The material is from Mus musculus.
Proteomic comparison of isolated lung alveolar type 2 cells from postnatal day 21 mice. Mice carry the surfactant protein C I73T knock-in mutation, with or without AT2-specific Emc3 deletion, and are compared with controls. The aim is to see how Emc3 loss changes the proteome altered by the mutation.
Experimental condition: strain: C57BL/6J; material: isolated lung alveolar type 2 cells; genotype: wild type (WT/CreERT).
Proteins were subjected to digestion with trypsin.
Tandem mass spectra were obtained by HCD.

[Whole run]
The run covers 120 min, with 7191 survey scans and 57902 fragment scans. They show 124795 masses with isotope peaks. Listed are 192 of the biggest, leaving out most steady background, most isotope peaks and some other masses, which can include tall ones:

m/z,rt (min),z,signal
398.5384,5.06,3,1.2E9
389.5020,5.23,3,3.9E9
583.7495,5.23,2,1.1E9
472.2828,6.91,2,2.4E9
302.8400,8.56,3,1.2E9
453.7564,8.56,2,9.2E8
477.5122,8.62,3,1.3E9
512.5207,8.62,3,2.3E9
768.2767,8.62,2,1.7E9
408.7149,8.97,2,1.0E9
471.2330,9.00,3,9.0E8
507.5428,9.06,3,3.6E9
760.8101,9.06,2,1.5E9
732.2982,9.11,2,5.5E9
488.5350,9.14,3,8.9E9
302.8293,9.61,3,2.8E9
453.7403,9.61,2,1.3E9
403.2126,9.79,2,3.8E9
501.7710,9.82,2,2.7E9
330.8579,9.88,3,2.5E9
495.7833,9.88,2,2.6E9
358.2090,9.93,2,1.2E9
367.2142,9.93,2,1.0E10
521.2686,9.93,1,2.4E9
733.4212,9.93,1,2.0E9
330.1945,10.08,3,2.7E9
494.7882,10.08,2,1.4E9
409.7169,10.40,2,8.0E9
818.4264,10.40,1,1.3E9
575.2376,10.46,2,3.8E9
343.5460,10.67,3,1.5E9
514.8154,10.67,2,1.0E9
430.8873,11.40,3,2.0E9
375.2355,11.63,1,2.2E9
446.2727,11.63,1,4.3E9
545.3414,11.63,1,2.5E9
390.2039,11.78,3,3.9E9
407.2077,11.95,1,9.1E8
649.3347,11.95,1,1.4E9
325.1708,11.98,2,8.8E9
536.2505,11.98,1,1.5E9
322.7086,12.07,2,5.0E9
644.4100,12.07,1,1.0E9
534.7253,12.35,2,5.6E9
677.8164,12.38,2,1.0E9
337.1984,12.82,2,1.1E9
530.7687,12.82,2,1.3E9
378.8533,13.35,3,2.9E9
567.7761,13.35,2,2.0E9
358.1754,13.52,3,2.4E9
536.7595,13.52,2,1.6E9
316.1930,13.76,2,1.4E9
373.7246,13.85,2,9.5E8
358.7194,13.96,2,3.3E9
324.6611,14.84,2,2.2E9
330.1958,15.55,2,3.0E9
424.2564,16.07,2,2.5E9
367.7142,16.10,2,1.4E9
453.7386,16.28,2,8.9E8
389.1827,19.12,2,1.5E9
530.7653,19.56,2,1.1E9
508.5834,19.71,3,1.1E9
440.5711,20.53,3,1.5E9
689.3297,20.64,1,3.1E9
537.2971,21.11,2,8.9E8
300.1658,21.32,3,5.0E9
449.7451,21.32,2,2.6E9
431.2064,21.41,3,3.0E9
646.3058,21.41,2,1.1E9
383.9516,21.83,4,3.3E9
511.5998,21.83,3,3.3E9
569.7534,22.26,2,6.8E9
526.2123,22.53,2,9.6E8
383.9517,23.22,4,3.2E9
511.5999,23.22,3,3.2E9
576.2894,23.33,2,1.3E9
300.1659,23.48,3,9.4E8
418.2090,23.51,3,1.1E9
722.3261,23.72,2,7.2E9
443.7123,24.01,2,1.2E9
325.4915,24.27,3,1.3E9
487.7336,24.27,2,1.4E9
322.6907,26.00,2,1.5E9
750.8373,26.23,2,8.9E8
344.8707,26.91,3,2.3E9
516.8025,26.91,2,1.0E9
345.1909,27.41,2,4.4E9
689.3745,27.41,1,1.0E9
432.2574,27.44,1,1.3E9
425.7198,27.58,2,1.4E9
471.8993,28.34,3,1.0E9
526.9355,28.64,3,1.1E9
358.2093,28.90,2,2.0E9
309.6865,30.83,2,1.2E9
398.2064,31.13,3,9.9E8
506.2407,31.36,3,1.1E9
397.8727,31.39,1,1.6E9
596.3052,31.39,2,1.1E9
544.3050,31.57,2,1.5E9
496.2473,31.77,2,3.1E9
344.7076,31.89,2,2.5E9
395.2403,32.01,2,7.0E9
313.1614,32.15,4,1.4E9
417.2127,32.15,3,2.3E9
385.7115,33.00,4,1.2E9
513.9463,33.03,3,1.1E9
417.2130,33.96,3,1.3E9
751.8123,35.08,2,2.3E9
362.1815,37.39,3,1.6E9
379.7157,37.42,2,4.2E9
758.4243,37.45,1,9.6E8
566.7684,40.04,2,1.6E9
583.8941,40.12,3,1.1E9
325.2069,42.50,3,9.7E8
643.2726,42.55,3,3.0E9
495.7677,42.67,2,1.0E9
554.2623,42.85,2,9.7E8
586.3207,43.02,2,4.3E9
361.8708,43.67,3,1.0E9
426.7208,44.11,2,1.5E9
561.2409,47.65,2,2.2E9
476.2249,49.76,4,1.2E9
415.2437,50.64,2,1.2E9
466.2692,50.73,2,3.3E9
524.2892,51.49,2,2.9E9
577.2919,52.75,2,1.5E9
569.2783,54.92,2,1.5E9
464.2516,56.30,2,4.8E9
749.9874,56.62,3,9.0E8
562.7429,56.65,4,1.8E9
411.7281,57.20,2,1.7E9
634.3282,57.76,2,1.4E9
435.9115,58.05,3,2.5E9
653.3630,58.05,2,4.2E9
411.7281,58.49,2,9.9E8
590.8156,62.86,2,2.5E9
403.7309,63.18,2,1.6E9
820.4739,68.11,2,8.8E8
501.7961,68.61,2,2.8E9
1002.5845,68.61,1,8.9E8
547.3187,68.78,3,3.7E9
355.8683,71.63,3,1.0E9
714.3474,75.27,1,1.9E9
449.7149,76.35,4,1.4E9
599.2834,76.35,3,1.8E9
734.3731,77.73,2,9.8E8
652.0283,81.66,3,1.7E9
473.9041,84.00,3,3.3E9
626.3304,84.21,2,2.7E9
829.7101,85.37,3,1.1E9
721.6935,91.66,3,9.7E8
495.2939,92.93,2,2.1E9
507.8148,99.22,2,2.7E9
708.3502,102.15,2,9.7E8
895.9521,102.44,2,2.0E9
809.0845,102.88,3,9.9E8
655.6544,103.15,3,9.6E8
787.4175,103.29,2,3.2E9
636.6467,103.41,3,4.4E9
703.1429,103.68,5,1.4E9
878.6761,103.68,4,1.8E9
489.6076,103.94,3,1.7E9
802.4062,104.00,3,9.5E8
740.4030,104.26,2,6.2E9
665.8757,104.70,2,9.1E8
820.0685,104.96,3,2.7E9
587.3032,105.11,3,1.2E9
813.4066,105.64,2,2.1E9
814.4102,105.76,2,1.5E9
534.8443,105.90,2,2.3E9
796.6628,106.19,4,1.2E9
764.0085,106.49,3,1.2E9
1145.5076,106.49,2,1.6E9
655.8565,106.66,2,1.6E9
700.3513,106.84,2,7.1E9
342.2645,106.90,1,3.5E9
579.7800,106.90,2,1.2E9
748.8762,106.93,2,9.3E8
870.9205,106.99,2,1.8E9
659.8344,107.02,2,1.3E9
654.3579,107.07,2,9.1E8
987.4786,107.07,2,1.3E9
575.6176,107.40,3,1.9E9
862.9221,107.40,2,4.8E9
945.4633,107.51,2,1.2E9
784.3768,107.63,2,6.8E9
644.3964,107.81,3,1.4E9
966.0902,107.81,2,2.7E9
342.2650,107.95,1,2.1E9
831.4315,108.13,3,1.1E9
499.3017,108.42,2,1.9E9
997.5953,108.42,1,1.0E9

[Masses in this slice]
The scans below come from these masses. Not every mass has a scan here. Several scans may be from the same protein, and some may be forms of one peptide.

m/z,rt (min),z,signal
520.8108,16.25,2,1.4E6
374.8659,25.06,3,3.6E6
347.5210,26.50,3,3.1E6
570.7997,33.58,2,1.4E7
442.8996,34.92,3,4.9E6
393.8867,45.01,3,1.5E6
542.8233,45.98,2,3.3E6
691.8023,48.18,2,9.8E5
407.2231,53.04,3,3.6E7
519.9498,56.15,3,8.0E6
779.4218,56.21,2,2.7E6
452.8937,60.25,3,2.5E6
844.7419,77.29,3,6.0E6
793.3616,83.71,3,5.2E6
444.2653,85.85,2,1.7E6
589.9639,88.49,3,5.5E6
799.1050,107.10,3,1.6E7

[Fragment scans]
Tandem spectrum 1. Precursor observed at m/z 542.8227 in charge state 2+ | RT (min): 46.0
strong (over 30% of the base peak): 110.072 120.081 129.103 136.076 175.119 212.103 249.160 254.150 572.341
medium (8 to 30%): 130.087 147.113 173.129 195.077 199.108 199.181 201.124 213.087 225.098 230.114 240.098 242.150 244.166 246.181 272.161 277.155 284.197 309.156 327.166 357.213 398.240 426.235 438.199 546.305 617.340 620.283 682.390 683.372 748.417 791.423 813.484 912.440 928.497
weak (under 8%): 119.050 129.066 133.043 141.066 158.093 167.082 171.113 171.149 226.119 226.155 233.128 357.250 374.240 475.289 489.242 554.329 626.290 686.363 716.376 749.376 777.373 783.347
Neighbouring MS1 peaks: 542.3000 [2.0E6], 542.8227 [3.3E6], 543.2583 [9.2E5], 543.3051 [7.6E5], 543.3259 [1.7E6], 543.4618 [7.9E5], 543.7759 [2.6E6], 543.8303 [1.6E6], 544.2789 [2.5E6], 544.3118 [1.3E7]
Likeliest peptide: ASLIQPTQVK
Confidence: high
Peak annotations: y1-H2O at 129.103 | y1-NH3 at 130.087 | b2-H2O at 141.066 | y1 at 147.113 | a3 at 244.166 | y2 at 246.181 | b3-H2O at 254.150 | b3 at 272.161 | internal QPT-H2O at 309.156 | internal QPT at 327.166 | y3-NH3 at 357.213 | y3 at 374.240 | y7-H2O²⁺ at 398.240 | internal PTQV at 426.235 | y4 at 475.289 | y5-H2O at 554.329 | y5 at 572.341 | y6-H2O at 682.390 | y6-NH3 at 683.372 | y7 at 813.484

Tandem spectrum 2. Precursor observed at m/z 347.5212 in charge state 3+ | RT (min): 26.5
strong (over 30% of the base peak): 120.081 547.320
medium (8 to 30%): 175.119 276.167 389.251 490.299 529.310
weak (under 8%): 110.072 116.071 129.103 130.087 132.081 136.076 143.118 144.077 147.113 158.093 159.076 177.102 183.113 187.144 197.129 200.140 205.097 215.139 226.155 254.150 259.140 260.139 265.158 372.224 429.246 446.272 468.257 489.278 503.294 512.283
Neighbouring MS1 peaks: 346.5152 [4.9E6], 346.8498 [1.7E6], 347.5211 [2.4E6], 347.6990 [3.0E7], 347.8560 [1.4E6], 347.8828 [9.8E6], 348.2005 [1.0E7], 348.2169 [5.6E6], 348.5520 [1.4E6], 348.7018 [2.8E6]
Likeliest peptide: MGIVSDYKK
Confidence: low
Other candidates: GGRGTGSHRR (very low)
The evidence is split between these peptides.
Peak annotations under the best match: y1-H2O at 129.103 | y1-NH3 at 130.087 | immonium Y at 136.076 | y1 at 147.113

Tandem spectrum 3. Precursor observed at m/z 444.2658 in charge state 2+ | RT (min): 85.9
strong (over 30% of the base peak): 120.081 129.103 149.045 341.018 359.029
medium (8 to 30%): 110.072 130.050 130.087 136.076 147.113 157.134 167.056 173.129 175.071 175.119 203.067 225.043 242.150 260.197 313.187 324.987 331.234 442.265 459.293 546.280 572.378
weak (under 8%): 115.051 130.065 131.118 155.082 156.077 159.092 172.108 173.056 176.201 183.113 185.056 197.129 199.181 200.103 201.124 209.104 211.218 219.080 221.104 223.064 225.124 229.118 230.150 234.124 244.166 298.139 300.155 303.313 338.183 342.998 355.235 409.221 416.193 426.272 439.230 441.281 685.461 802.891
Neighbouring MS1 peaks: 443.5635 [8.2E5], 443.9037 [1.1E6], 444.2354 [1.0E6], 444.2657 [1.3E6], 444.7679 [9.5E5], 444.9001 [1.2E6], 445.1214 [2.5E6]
Likeliest peptide: DSLLQALK
Confidence: high
Peak annotations: y1-H2O at 129.103 | y1-NH3 at 130.087 | y1 at 147.113 | a2 at 175.071 | b2-H2O at 185.056 | b2 at 203.067 | y4²⁺ at 230.150 | y2 at 260.197 | b3-H2O at 298.139 | y3 at 331.234 | y4-H2O at 441.281 | y4-NH3 at 442.265 | y4 at 459.293 | y5 at 572.378 | y6 at 685.461

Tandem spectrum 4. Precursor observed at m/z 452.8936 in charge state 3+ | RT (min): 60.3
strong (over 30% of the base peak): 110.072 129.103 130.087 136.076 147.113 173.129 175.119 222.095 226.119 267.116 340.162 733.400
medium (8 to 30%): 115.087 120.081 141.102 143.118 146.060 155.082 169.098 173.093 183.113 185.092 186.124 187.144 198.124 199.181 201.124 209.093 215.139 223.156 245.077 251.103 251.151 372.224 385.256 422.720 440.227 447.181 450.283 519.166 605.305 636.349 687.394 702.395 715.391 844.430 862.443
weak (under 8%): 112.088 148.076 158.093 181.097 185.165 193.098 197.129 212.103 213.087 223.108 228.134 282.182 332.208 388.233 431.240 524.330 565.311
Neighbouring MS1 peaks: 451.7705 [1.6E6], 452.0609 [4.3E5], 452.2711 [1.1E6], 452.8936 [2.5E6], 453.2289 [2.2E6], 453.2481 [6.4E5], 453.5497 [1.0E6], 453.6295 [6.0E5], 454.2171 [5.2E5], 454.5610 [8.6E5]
Likeliest peptide: MYSIEPADRFK
Confidence: high
Peak annotations: immonium R-NH3 at 112.088 | immonium F at 120.081 | y1-H2O at 129.103 | y1-NH3 at 130.087 | immonium Y at 136.076 | y1 at 147.113 | a2 at 267.116 | y7-H2O²⁺ at 422.720 | internal PADR at 440.227 | y3 at 450.283 | y4 at 565.311 | y5 at 636.349 | y6-H2O at 715.391 | y6 at 733.400 | y7-H2O at 844.430 | y7 at 862.443

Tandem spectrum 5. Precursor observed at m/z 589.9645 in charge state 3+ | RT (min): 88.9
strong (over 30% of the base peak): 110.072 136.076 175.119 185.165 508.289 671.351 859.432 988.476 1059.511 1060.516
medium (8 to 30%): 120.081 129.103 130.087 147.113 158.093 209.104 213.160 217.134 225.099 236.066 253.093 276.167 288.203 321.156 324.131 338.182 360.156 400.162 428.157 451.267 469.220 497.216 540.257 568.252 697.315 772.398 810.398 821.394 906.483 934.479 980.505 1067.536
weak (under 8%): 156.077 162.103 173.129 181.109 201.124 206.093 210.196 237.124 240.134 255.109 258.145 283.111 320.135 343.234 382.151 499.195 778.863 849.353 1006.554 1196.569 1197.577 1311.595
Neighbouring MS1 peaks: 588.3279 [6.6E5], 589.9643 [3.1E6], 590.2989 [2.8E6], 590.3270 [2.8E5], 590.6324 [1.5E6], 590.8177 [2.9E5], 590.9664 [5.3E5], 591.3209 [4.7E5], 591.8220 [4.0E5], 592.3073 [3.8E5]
Likeliest peptide: LVPFDHAESTYGLYR
Confidence: high
Peak annotations: immonium H at 110.072 | immonium F at 120.081 | immonium Y at 136.076 | y1-NH3 at 158.093 | y1 at 175.119 | internal HA-CO at 181.109 | a2 at 185.165 | internal HA at 209.104 | b2 at 213.160 | internal DH-CO at 225.099 | internal DH at 253.093 | y2-NH3 at 321.156 | internal DHA at 324.131 | y2 at 338.182 | internal PFD at 360.156 | internal FDH at 400.162 | y3 at 451.267 | internal PFDH at 497.216 | y4 at 508.289 | b10-H2O²⁺ at 540.257 | internal PFDHA at 568.252 | y5 at 671.351 | y6 at 772.398 | y7 at 859.432 | y8 at 988.476 | y9 at 1059.511 | y9 M+1 at 1060.516 | y10 at 1196.569 | y10 M+1 at 1197.577 | y11 at 1311.595
Probable second peptide in the scan: ISGLIYEETR [z=2] - b2 at 201.124 | b3 at 258.145 | y2 at 276.167 | y5 at 697.315 | y6 at 810.398 | y8 at 980.505 | y9 at 1067.536

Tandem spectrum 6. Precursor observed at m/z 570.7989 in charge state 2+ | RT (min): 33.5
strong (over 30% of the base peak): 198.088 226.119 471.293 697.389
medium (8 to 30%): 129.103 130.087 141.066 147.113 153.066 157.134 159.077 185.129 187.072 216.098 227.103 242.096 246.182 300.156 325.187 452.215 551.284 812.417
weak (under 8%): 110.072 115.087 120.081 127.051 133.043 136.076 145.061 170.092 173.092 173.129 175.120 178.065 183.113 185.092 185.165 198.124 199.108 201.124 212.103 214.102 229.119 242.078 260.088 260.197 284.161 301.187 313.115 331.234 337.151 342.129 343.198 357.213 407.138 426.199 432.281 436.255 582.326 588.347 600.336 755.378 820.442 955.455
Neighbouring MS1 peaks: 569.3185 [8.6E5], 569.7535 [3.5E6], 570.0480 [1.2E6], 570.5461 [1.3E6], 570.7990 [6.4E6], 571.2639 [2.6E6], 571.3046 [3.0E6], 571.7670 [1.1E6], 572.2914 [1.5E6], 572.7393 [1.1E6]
Likeliest peptide: GSALDPEPQVK
Confidence: high
Peak annotations: b2-H2O at 127.051 | y1-H2O at 129.103 | y1-NH3 at 130.087 | internal SA-H2O at 141.066 | b2 at 145.061 | y1 at 147.113 | internal AL-CO at 157.134 | internal SA at 159.077 | internal AL at 185.129 | b3-H2O at 198.088 | internal PQ-CO at 198.124 | internal PE-CO at 199.108 | internal LD-CO at 201.124 | b3 at 216.098 | internal PQ at 226.119 | internal PE at 227.103 | internal LD at 229.119 | y2 at 246.182 | internal ALD at 300.156 | internal PQV at 325.187 | internal DPE at 342.129 | y3-NH3 at 357.213 | b5-H2O at 426.199 | internal PEPQ at 452.215 | y4 at 471.293 | internal PEPQV at 551.284 | y5-H2O at 582.326 | y5 at 600.336 | y6 at 697.389 | y7 at 812.417
Probable second peptide in the scan: ADAEC[Carbamidomethyl]YTALK [z=2] - b2 at 187.072 | y2 at 260.197 | y3 at 331.234 | y4 at 432.281 | y6 at 755.378 | y8 at 955.455

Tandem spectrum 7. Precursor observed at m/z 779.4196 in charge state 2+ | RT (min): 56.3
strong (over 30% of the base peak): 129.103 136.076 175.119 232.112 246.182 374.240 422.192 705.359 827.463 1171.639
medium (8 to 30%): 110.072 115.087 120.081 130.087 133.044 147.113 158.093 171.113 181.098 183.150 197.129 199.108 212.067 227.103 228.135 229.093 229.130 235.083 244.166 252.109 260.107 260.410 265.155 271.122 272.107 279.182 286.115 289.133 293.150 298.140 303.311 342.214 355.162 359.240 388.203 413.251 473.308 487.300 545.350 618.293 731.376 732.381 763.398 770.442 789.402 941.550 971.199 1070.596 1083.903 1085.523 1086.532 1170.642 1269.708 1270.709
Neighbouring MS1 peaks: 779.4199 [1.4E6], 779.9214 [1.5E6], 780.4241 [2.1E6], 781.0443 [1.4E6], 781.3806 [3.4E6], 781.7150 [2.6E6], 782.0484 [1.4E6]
Likeliest peptide: KC[Carbamidomethyl]VTELGPEAVGAVK
Confidence: high
Peak annotations: y1-H2O at 129.103 | y1-NH3 at 130.087 | immonium C(cam) at 133.044 | y1 at 147.113 | internal AVG at 228.135 | y2 at 246.182 | b2-H2O at 271.122 | b2-NH3 at 272.107 | b2 at 289.133 | internal PEA at 298.140 | internal GPEA at 355.162 | y4 at 374.240 | b3 at 388.203 | y5 at 473.308 | b5 at 618.293 | b6 at 731.376 | y8 at 770.442 | y9 at 827.463 | b10 at 1085.523 | y12 at 1170.642 | y13 at 1269.708

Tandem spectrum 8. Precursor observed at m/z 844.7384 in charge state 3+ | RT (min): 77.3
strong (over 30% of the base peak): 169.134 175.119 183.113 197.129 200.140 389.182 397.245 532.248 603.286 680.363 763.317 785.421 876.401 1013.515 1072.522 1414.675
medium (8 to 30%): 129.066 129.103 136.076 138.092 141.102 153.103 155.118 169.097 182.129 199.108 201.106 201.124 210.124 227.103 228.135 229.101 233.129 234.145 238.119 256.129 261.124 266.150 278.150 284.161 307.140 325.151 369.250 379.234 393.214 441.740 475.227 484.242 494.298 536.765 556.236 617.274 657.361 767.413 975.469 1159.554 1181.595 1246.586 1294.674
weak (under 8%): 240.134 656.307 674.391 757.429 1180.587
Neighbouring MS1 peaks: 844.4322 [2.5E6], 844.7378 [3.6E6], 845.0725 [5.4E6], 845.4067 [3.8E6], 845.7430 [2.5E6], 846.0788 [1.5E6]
Likeliest peptide: [Carbamidomethyl]-VMTIPYQPMPASSPVIC[Carbamidomethyl]AGGQDR
Confidence: medium
Peak annotations: a1 at 129.103 | immonium Y at 136.076 | y1 at 175.119 | y4²⁺ at 238.119 | internal PAS at 256.129 | internal SPV-H2O at 266.150 | internal SPV at 284.161 | b3 at 389.182 | internal SPVI at 397.245 | y4 at 475.227 | y5 at 532.248 | y10²⁺ at 536.765 | y6 at 603.286 | internal PYQPM at 617.274 | y7 at 763.317 | y8 at 876.401 | y9 at 975.469 | y10 at 1072.522 | y11 at 1159.554 | y12 at 1246.586 | y14 at 1414.675

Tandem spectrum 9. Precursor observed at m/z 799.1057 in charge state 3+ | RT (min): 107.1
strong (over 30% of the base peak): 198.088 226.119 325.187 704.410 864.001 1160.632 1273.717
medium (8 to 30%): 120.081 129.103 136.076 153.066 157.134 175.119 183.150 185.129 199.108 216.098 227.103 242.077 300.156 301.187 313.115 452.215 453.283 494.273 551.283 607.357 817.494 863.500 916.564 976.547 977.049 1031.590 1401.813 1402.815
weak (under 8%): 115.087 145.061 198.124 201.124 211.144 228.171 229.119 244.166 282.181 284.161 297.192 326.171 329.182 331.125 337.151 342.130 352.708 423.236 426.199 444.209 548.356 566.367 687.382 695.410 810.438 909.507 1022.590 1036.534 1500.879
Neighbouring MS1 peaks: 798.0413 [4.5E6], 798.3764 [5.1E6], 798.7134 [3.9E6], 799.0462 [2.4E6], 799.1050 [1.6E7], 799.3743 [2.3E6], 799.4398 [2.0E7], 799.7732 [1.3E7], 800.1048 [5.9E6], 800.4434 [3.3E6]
Against scan 6, this peptide measures about 1254.71 Da heavier. The peaks in common include scan 6's b2 and b3. Moved by the same mass: scan 6's y1 to 1401.813 (y12 here), y2 to 1500.879 (y13 here).
Likeliest peptide: GSALDPEPQVKLEDVLPLAFTR
Confidence: high
Peak annotations: immonium F at 120.081 | b2 at 145.061 | internal AL-CO at 157.134 | y1 at 175.119 | internal LP-CO at 183.150 | internal AL at 185.129 | b3-H2O at 198.088 | internal PQ-CO at 198.124 | internal PE-CO at 199.108 | internal LD-CO at 201.124 | internal LP at 211.144 | b3 at 216.098 | internal PQ at 226.119 | internal PE at 227.103 | internal VK at 228.171 | internal LD at 229.119 | internal PLA at 282.181 | internal ALD at 300.156 | a4 at 301.187 | internal PQV at 325.187 | internal LDP at 326.171 | b4 at 329.182 | internal DPE at 342.130 | y6²⁺ at 352.708 | y3 at 423.236 | b5-H2O at 426.199 | b5 at 444.209 | internal PEPQ at 452.215 | internal PQVK at 453.283 | y4 at 494.273 | internal PEPQV at 551.283 | internal PQVKL at 566.367 | y5 at 607.357 | y6-NH3 at 687.382 | internal PQVKLE at 695.410 | y6 at 704.410 | y7 at 817.494 | y15²⁺ at 863.500 | y15²⁺ M+1 at 864.001 | y8 at 916.564 | y17²⁺ at 976.547 | y17²⁺ M+1 at 977.049 | y9 at 1031.590 | y10 at 1160.632 | y11 at 1273.717 | y12 at 1401.813 | y12 M+1 at 1402.815 | y13 at 1500.879

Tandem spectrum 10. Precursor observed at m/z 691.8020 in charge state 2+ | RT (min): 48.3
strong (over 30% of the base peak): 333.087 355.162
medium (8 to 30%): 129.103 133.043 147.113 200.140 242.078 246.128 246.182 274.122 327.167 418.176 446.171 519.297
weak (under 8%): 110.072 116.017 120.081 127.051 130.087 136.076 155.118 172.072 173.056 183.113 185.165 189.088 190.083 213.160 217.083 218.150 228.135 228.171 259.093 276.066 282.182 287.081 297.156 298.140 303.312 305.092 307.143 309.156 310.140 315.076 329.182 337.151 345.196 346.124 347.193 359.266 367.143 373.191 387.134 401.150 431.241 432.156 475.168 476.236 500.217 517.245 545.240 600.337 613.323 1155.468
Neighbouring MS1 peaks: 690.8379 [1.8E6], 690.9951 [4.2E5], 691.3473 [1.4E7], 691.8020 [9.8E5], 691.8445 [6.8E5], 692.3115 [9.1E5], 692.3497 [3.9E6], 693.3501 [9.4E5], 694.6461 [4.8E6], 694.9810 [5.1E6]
Likeliest peptide: NISVEAMDSEC[Carbamidomethyl]K
Confidence: fairly high
Peak annotations: y1-H2O at 129.103 | y1-NH3 at 130.087 | immonium C(cam) at 133.043 | y1 at 147.113 | a2 at 200.140 | b2 at 228.135 | b3-H2O at 297.156 | b3-NH3 at 298.140 | y2 at 307.143 | y3-H2O at 418.176 | y10 at 1155.468

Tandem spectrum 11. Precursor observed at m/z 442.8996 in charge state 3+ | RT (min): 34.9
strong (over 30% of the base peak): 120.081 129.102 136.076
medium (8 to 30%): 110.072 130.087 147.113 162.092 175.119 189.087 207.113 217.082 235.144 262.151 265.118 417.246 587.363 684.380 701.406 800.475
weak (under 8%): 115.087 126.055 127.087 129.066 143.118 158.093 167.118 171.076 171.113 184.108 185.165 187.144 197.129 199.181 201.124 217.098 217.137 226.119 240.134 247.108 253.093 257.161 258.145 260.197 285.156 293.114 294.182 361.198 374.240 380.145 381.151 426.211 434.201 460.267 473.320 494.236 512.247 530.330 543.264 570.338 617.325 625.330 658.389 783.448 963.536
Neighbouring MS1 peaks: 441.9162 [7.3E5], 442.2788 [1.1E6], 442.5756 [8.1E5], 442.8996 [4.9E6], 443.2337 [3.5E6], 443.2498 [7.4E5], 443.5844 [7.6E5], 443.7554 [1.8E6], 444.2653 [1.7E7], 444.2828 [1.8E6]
Likeliest peptide: FSEYVNNGLKR
Confidence: high
Peak annotations: immonium F at 120.081 | immonium Y at 136.076 | internal GL-CO at 143.118 | y1-NH3 at 158.093 | internal GL at 171.113 | y1 at 175.119 | internal SE-CO at 189.087 | a2 at 207.113 | internal SE at 217.082 | b2-H2O at 217.098 | internal EY-CO at 265.118 | internal NGL at 285.156 | internal EY at 293.114 | y5²⁺ at 294.182 | internal SEY at 380.145 | y4 at 473.320 | y5-NH3 at 570.338 | y5 at 587.363 | y6-NH3 at 684.380 | y6 at 701.406 | y7-NH3 at 783.448 | y7 at 800.475 | y8 at 963.536

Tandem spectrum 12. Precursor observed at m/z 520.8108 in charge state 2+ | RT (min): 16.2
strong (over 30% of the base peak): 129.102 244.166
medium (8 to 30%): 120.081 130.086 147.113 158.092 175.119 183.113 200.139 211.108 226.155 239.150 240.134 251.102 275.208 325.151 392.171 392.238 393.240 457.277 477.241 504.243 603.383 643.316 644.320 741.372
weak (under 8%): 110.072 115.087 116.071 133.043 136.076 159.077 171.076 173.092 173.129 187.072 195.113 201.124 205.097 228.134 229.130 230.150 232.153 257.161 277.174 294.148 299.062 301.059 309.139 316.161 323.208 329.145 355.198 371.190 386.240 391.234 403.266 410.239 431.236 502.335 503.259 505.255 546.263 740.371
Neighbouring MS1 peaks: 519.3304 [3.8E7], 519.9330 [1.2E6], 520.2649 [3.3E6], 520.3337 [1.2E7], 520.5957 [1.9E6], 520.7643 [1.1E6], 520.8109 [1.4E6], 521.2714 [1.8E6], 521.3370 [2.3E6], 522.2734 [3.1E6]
Likeliest peptide: [Gln->pyro-Glu]-QVNITVQKK
Confidence: high
Peak annotations: y1-H2O at 129.102 | y1-NH3 at 130.086 | y1 at 147.113 | a2 at 183.113 | b2 at 211.108 | y2 at 275.208 | b3 at 325.151 | y3-NH3 at 386.240 | y3 at 403.266 | internal TVQK at 457.277 | y4 at 502.335 | y5 at 603.383

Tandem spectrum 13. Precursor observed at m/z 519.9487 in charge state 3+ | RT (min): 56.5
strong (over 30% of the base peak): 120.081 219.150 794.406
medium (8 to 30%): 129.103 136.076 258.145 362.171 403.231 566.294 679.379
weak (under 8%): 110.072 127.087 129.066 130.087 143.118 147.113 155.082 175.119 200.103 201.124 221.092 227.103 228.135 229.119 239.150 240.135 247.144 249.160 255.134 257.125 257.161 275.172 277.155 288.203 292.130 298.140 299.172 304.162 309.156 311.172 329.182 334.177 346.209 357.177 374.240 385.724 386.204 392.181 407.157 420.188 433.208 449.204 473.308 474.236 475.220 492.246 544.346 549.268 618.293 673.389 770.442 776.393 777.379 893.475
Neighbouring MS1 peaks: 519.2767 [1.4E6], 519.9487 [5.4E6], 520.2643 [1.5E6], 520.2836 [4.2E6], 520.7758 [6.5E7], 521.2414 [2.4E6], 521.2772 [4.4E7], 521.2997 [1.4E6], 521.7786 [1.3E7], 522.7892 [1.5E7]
Same neutral mass as scan 7, at another charge and at about the same time. Shared peaks include scan 7's b5, y1, y4, y5 and y8.
Likeliest peptide: KC[Carbamidomethyl]VTELGPEAVGAVK
Confidence: fairly high
Peak annotations: y1-H2O at 129.103 | y1-NH3 at 130.087 | y1 at 147.113 | y4 at 374.240 | y8²⁺ at 385.724 | y5 at 473.308 | y6 at 544.346 | b5 at 618.293 | y7 at 673.389 | y8 at 770.442
Probable second peptide in the scan: FVDLYGAQK [z=2] - b2 at 247.144 | y2 at 275.172 | y3 at 346.209 | b3 at 362.171 | y4 at 403.231 | y5 at 566.294 | y6 at 679.379 | y7 at 794.406 | y8 at 893.475

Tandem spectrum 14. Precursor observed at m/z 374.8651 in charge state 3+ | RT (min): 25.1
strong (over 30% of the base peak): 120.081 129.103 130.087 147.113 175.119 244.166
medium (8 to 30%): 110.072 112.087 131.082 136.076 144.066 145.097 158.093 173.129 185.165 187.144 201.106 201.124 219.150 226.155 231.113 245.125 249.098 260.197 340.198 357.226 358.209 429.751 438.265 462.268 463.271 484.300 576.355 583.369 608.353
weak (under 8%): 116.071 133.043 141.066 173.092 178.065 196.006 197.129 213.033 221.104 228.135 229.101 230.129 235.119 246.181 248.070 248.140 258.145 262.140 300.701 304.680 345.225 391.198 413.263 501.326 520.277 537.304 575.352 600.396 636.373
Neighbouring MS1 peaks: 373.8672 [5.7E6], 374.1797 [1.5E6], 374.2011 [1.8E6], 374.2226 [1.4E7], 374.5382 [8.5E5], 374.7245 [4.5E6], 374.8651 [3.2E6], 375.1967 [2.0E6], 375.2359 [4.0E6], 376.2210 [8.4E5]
Likeliest peptide: SC[Carbamidomethyl]QFVAVRR
Confidence: fairly high
Peak annotations: immonium R-NH3 at 112.087 | immonium F at 120.081 | immonium C(cam) at 133.043 | y1-NH3 at 158.093 | y1 at 175.119 | b2 at 248.070 | y5²⁺ at 300.701 | y3-NH3 at 413.263 | y7-NH3²⁺ at 429.751 | y7²⁺ at 438.265 | y4-NH3 at 484.300 | y4 at 501.326 | y5-NH3 at 583.369 | y5 at 600.396

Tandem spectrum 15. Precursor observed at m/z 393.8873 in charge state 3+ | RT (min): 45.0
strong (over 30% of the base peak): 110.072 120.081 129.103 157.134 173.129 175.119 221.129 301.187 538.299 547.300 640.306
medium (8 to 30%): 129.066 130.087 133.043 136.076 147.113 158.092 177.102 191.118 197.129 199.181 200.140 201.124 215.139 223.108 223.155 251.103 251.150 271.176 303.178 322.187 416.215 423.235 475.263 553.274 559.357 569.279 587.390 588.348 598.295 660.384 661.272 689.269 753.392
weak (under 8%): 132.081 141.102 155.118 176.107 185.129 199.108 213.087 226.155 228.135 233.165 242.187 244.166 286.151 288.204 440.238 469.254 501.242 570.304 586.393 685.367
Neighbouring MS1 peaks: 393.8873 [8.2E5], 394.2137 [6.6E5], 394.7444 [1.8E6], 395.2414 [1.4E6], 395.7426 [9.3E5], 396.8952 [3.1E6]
Likeliest peptide: ELAIISHDGPK
Confidence: fairly high
Peak annotations: immonium H at 110.072 | y1-H2O at 129.103 | y1-NH3 at 130.087 | y1 at 147.113 | a2 at 215.139 | y2-H2O at 226.155 | y2 at 244.166 | y3 at 301.187 | y4 at 416.215 | b8²⁺ at 440.238 | y5 at 553.274 | y6 at 640.306 | y7 at 753.392

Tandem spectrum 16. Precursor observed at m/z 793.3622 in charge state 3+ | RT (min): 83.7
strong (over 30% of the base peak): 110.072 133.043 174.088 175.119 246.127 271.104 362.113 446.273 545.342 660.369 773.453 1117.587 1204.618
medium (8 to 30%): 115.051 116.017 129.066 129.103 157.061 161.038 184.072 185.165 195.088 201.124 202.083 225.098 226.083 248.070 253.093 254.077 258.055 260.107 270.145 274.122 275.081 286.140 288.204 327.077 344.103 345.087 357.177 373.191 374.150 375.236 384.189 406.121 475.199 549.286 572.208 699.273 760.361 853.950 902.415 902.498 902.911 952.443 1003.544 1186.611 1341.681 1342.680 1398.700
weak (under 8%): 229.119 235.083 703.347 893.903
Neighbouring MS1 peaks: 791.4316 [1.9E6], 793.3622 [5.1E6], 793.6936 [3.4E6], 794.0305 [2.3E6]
Likeliest peptide: NSC[Carbamidomethyl]IVC[Carbamidomethyl]N[Deamidated]MGHSNTEIDVASLR
Confidence: low
Other candidates: NSC[Carbamidomethyl]IVC[Carbamidomethyl]NMGHSNTEIDVASLR selected as M+1 (low)
A deamidated peptide is hard to tell from a heavier isotope of the unmodified one.
Peak annotations under the best match: immonium H at 110.072 | immonium C(cam) at 133.043 | a2 at 174.088 | y1 at 175.119 | b2-H2O at 184.072 | internal GH at 195.088 | internal SL at 201.124 | b2 at 202.083 | internal HS at 225.098 | internal ID at 229.119 | internal C[Carbamidomethyl]I-CO at 246.127 | internal SC[Carbamidomethyl] at 248.070 | internal VC[Carbamidomethyl] at 260.107 | internal C[Carbamidomethyl]I at 274.122 | internal DVA at 286.140 | y2 at 288.204 | b3-H2O at 344.103 | b3-NH3 at 345.087 | b3 at 362.113 | internal C[Carbamidomethyl]IV at 373.191 | y3 at 375.236 | y4 at 446.273 | b4 at 475.199 | y5 at 545.342 | y6 at 660.369 | y7 at 773.453 | y16-H2O²⁺ at 893.903 | y8 at 902.498 | y16²⁺ at 902.911 | y17²⁺ at 952.443 | y9 at 1003.544 | y10 at 1117.587 | y11-H2O at 1186.611 | y11 at 1204.618 | y12 at 1341.681 | y12 M+1 at 1342.680 | y13 at 1398.700

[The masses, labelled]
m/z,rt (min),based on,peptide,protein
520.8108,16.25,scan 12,[Gln->pyro-Glu]-QVNITVQKK,Hacd3
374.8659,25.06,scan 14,SC[Carbamidomethyl]QFVAVRR,Eprs1
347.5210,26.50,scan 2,MGIVSDYKK (uncertain),"Uba5, if the peptide is right"
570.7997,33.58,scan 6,GSALDPEPQVK,Hp1bp3
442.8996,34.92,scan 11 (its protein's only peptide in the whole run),FSEYVNNGLKR,Timm21 (rests on one peptide)
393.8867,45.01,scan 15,ELAIISHDGPK,Dnah9
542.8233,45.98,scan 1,ASLIQPTQVK,Ift88
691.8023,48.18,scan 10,NISVEAMDSEC[Carbamidomethyl]K,Dnah9
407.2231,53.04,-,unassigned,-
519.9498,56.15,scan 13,KC[Carbamidomethyl]VTELGPEAVGAVK,Scgb3a1
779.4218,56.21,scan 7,KC[Carbamidomethyl]VTELGPEAVGAVK,Scgb3a1
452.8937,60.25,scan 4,MYSIEPADRFK,Uba6
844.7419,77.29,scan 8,[Carbamidomethyl]-VMTIPYQPMPASSPVIC[Carbamidomethyl]AGGQDR (uncertain),"Pcbp1, if the peptide is right"
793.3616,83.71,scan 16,NSC[Carbamidomethyl]IVC[Carbamidomethyl]N[Deamidated]MGHSNTEIDVASLR (uncertain),Ahcyl2
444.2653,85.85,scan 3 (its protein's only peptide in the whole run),DSLLQALK,Pycard (or a close relative) (rests on one peptide)
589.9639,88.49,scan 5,LVPFDHAESTYGLYR,Pgls
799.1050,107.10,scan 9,GSALDPEPQVKLEDVLPLAFTR,Hp1bp3

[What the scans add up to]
- Scans 6 and 9: 2 peptides of Heterochromatin protein 1-binding protein 3 (Hp1bp3, Q3TEA8). These scans cover residues 248-269 of its 554 residues.
- Scans 10 and 15: 2 peptides of Dynein, axonemal, heavy chain 9 (Dnah9, B1AR51). These scans cover residues 1324-1335 and 2210-2220 of its 4484 residues.